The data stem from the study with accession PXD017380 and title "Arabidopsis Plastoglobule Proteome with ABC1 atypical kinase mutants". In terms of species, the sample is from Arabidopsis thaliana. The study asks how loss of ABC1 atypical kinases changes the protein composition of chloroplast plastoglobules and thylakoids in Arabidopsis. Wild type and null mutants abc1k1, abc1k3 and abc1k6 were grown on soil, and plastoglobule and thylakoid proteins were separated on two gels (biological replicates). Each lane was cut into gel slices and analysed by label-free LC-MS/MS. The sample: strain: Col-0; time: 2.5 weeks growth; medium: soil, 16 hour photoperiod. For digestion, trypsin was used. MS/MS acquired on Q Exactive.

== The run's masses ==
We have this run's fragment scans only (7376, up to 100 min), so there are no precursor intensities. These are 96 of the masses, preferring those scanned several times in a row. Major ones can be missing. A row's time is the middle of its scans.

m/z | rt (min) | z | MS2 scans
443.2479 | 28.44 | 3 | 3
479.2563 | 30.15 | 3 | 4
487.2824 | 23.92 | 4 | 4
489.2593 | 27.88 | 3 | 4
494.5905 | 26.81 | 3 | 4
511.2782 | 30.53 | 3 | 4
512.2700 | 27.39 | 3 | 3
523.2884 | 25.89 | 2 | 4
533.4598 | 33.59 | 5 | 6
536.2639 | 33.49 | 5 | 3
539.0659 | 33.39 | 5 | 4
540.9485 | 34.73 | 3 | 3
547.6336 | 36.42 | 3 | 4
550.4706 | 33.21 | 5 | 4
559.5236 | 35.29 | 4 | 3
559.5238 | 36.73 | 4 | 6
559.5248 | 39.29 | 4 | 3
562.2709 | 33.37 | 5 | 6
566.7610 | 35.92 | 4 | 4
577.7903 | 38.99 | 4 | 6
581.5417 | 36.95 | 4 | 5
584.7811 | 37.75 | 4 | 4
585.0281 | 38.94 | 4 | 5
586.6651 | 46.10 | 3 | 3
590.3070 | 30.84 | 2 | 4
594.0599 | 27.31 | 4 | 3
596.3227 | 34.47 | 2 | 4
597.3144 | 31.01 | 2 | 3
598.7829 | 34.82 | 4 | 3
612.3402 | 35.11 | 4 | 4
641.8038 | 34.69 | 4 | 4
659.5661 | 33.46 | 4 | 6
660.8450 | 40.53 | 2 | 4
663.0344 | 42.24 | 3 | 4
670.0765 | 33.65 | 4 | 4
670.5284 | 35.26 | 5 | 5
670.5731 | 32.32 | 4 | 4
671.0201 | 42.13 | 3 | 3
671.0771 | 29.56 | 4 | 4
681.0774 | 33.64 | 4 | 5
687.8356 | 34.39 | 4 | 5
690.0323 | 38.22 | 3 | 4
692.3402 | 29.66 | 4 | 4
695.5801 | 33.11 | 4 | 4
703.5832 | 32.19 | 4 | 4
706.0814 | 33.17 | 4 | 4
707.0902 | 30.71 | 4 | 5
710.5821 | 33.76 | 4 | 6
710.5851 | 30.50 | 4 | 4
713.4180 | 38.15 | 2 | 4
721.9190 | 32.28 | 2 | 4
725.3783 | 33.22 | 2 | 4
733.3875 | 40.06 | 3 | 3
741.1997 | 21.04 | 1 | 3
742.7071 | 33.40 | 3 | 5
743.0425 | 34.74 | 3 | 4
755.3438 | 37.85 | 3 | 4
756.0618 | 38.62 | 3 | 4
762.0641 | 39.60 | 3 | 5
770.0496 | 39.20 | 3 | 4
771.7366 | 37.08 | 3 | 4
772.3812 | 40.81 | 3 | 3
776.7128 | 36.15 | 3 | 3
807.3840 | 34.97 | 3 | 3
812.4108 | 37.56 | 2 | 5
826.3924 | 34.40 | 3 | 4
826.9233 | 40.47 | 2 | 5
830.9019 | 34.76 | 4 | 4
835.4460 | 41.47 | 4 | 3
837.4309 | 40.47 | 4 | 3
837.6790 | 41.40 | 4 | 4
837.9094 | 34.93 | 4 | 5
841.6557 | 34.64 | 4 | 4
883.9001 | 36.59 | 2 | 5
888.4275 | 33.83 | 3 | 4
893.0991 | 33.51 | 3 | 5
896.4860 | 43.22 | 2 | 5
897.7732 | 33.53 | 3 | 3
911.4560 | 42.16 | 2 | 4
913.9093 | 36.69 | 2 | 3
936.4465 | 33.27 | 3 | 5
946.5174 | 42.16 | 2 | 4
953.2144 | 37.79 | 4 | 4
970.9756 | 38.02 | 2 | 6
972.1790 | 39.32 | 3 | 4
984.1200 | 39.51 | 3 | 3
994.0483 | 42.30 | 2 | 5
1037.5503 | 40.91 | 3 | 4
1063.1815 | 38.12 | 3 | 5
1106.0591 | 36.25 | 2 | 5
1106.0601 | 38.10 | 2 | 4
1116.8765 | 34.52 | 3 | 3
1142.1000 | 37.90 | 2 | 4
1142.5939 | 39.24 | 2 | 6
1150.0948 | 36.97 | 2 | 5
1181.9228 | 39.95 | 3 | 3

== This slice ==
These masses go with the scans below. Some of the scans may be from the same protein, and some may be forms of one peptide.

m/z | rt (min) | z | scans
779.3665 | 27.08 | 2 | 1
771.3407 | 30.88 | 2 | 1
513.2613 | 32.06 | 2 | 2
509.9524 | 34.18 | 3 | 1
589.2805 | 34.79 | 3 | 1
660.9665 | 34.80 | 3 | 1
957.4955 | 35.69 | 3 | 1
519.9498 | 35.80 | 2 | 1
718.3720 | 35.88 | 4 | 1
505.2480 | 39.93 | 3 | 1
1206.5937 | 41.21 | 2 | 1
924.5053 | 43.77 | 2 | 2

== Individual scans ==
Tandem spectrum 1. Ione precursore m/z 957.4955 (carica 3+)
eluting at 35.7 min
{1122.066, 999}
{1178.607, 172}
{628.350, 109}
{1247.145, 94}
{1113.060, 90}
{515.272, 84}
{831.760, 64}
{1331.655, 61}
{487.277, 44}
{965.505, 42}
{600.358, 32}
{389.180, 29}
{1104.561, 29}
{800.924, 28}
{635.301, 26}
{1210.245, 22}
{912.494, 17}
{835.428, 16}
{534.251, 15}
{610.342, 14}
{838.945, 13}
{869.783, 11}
Likeliest peptide: YTIHLPTDISEIRPGQDVTVTTDNGK, probability 0.90
Peaks accounted for:
m/z 534.251: y5
m/z 635.301: y6
m/z 835.428: y8
m/z 1331.655: y13
m/z 800.924: y15++
m/z 965.505: y18++
m/z 1122.066: y21++
m/z 1178.607: y22++
m/z 1247.145: y23++
m/z 831.760: y23+++
m/z 515.272: b4
m/z 628.350: b5
m/z 1113.060: y21-H2O++
m/z 610.342: b5-H2O
m/z 838.945: b15-NH3++
m/z 600.358: a5

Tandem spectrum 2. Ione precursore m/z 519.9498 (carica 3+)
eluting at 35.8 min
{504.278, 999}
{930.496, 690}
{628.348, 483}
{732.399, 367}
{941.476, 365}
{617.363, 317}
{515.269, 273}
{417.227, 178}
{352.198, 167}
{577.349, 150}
Likeliest peptide: YTIHLPTDISEIR, probability 0.99
Peaks accounted for:
m/z 504.278: y4
m/z 617.363: y5
m/z 732.399: y6
m/z 417.227: y7++
m/z 930.496: y8
m/z 515.269: b4
m/z 628.348: b5
m/z 941.476: b8
m/z 352.198: internal TIH

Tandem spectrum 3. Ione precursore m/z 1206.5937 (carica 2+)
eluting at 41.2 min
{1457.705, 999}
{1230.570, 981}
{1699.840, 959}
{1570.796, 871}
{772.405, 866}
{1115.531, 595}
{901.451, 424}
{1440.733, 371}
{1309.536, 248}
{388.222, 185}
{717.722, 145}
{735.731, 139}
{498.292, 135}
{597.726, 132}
Likeliest peptide: VYSSYLELNLDDVEPC[+71.0371]ISGPK, probability 0.40; another sequence or form, probability 0.60
Peaks accounted for:
m/z 388.222: y4
m/z 772.405: y7
m/z 901.451: y8
m/z 1115.531: y10
m/z 1230.570: y11
m/z 1457.705: y13
m/z 1570.796: y14
m/z 1699.840: y15

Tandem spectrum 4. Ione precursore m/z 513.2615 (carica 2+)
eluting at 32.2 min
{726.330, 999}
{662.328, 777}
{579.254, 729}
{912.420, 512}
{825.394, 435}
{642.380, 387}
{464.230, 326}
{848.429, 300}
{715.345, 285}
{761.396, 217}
Likeliest peptide: LSVFDAAM[+15.9949]R, probability 0.99
Peaks accounted for:
m/z 464.230: y4
m/z 579.254: y5
m/z 726.330: y6
m/z 825.394: y7
m/z 912.420: y8
m/z 662.328: y6-CH4SO
m/z 761.396: y7-CH4SO
m/z 848.429: y8-CH4SO

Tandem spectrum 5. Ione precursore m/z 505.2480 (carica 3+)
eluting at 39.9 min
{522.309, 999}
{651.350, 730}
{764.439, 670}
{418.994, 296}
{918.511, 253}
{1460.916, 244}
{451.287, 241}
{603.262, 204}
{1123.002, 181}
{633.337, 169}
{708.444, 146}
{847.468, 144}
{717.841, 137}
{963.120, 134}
Likeliest peptide: SDETVAM[+15.9949]IEAYLR, probability 0.90
Peaks accounted for:
m/z 522.309: y4
m/z 651.350: y5
m/z 764.439: y6
m/z 603.262: b6
m/z 633.337: y5-H2O
m/z 847.468: y7-CH4SO

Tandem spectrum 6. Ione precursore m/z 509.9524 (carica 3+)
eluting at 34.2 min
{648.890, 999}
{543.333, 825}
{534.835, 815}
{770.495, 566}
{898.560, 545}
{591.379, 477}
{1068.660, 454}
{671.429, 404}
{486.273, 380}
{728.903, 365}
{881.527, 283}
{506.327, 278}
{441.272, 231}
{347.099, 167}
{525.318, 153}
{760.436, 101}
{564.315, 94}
Likeliest peptide: AC[+57.0215]DLGLQVKPWIK, probability 0.99
Peaks accounted for:
m/z 543.333: y4
m/z 671.429: y5
m/z 770.495: y6
m/z 898.560: y7
m/z 506.327: y8++
m/z 1068.660: y9
m/z 534.835: y9++
m/z 591.379: y10++
m/z 648.890: y11++
m/z 728.903: y12++
m/z 486.273: y12+++
m/z 347.099: b3
m/z 525.318: y4-H2O
m/z 881.527: y7-NH3
m/z 441.272: y7-NH3++

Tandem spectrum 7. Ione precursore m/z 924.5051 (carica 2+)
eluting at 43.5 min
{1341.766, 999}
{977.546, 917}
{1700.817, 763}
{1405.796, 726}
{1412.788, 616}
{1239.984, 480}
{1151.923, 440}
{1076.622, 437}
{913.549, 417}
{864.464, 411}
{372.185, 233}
Likeliest peptide: NGVTATDLVLTVTQM[+15.9949]LR, probability 0.90
Peaks accounted for:
m/z 864.464: y7
m/z 977.546: y8
m/z 1076.622: y9
m/z 1405.796: y12
m/z 372.185: b4
m/z 913.549: y8-CH4SO

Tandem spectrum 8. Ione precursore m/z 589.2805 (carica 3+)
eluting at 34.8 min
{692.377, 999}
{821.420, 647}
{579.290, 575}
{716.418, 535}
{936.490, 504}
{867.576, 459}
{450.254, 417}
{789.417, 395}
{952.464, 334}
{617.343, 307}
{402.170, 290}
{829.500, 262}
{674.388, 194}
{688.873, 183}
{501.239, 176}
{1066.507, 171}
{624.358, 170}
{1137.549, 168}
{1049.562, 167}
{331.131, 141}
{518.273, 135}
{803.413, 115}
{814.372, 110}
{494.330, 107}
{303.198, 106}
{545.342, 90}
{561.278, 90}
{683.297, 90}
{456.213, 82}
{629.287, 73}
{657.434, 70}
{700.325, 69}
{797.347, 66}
Likeliest peptide: SENAVQANMELEFQR, probability 0.99
Peaks accounted for:
m/z 450.254: y3
m/z 579.290: y4
m/z 692.377: y5
m/z 821.420: y6
m/z 952.464: y7
m/z 1066.507: y8
m/z 1137.549: y9
m/z 331.131: b3
m/z 402.170: b4
m/z 501.239: b5
m/z 629.287: b6
m/z 700.325: b7
m/z 814.372: b8
m/z 561.278: y4-H2O
m/z 803.413: y6-H2O
m/z 683.297: b7-NH3
m/z 797.347: b8-NH3

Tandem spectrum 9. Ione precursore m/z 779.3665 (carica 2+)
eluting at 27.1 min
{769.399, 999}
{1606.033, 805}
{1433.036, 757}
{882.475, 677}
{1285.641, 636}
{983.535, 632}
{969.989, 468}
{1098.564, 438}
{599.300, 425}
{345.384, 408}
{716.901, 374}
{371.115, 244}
Likeliest peptide: SGEDADTLGLTGHER, probability 0.90
Peaks accounted for:
m/z 599.300: y5
m/z 769.399: y7
m/z 882.475: y8
m/z 983.535: y9
m/z 1098.564: y10
m/z 371.115: b4-H2O

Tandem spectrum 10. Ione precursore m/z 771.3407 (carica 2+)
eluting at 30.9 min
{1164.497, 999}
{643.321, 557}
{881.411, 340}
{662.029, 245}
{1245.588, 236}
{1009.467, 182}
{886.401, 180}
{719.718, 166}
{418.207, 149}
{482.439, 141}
Likeliest peptide: MFVDYNEPQQDR, probability 0.85; another sequence or form, probability 0.15
Peaks accounted for:
m/z 418.207: y3
m/z 643.321: y5
m/z 886.401: y7
m/z 1164.497: y9

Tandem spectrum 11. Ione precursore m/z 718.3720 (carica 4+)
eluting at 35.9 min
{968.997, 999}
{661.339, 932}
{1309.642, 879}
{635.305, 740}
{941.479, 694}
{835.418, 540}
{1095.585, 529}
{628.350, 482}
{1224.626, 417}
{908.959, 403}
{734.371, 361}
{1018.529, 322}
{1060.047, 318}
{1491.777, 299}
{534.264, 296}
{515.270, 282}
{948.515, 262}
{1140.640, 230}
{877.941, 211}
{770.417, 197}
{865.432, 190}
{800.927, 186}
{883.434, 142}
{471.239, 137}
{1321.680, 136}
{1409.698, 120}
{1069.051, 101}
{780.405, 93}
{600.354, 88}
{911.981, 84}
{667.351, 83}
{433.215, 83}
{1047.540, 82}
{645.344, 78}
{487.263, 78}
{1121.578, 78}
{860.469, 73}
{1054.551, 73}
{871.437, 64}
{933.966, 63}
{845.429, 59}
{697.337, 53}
Same neutral mass as scan 1, in a different charge state and at about the same time. The peaks in common include that scan's b4, b5, y6, y8 and y15++.
Likeliest peptide: YTIHLPTDISEIRPGQDVTVTTDNGK, probability 0.90
Peaks accounted for:
m/z 635.305: y6
m/z 734.371: y7
m/z 835.418: y8
m/z 800.927: y15++
m/z 865.432: y16++
m/z 908.959: y17++
m/z 515.270: b4
m/z 628.350: b5
m/z 941.479: b8
m/z 471.239: b8++
m/z 1054.551: b9
m/z 770.417: b13++
m/z 968.997: b17++
m/z 1018.529: b18++
m/z 1069.051: b19++
m/z 1060.047: b19-H2O++
m/z 600.354: a5

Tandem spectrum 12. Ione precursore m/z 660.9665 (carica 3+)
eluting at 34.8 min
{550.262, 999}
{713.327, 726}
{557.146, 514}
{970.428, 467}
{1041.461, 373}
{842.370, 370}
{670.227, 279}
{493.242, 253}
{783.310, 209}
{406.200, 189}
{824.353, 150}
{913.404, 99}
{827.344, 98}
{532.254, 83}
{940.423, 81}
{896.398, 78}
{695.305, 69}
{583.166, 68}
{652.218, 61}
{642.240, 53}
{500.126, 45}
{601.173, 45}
Likeliest peptide: SSGEDTIILAGAEYGSGSSR plus an aluminium ion in place of three protons (+23.958 Da), site not determined, probability 0.90
Peaks accounted for:
m/z 406.200: y4
m/z 493.242: y5
m/z 550.262: y6
m/z 713.327: y7
m/z 842.370: y8
m/z 913.404: y9
m/z 970.428: y10
m/z 1041.461: y11
m/z 500.126: b5
m/z 601.173: b6
m/z 827.344: b8
m/z 940.423: b9
m/z 532.254: y6-H2O
m/z 695.305: y7-H2O
m/z 824.353: y8-H2O
m/z 896.398: y9-NH3
m/z 583.166: b6-H2O

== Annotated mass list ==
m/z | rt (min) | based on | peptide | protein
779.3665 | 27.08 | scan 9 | SGEDADTLGLTGHER | ACO3
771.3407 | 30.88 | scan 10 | MFVDYNEPQQDR | ACO3
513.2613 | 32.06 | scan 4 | LSVFDAAM[+15.9949]R | ACO3
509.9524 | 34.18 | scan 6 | AC[+57.0215]DLGLQVKPWIK | ACO3
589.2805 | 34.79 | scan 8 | SENAVQANMELEFQR | ACO3 (or a close relative)
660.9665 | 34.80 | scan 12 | SSGEDTIILAGAEYGSGSSR + an aluminium ion in place of three protons (+23.958 Da) (site open) | ACO3
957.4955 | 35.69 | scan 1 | YTIHLPTDISEIRPGQDVTVTTDNGK | ACO3
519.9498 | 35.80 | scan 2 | YTIHLPTDISEIR | ACO3
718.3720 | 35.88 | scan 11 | YTIHLPTDISEIRPGQDVTVTTDNGK | ACO3
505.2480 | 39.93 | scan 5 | SDETVAM[+15.9949]IEAYLR | ACO3
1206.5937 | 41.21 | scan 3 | VYSSYLELNLDDVEPC[+71.0371]ISGPK (only a guess) | ACO3, if the peptide is right
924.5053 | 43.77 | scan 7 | NGVTATDLVLTVTQM[+15.9949]LR | ACO3

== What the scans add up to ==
- Scans 1, 2, 4, 5, 6, 7, 8, 9, 10, 11 and 12: 10 peptides of Aconitate hydratase 3, mitochondrial (ACO3, Q9SIB9). These scans cover residues 231-245, 349-365, 422-434, 438-449, 552-564, 847-855, 858-877 and 917-957 of its 990 residues. 1 of the peptides could also come from a close relative. Scan 3 may belong here too.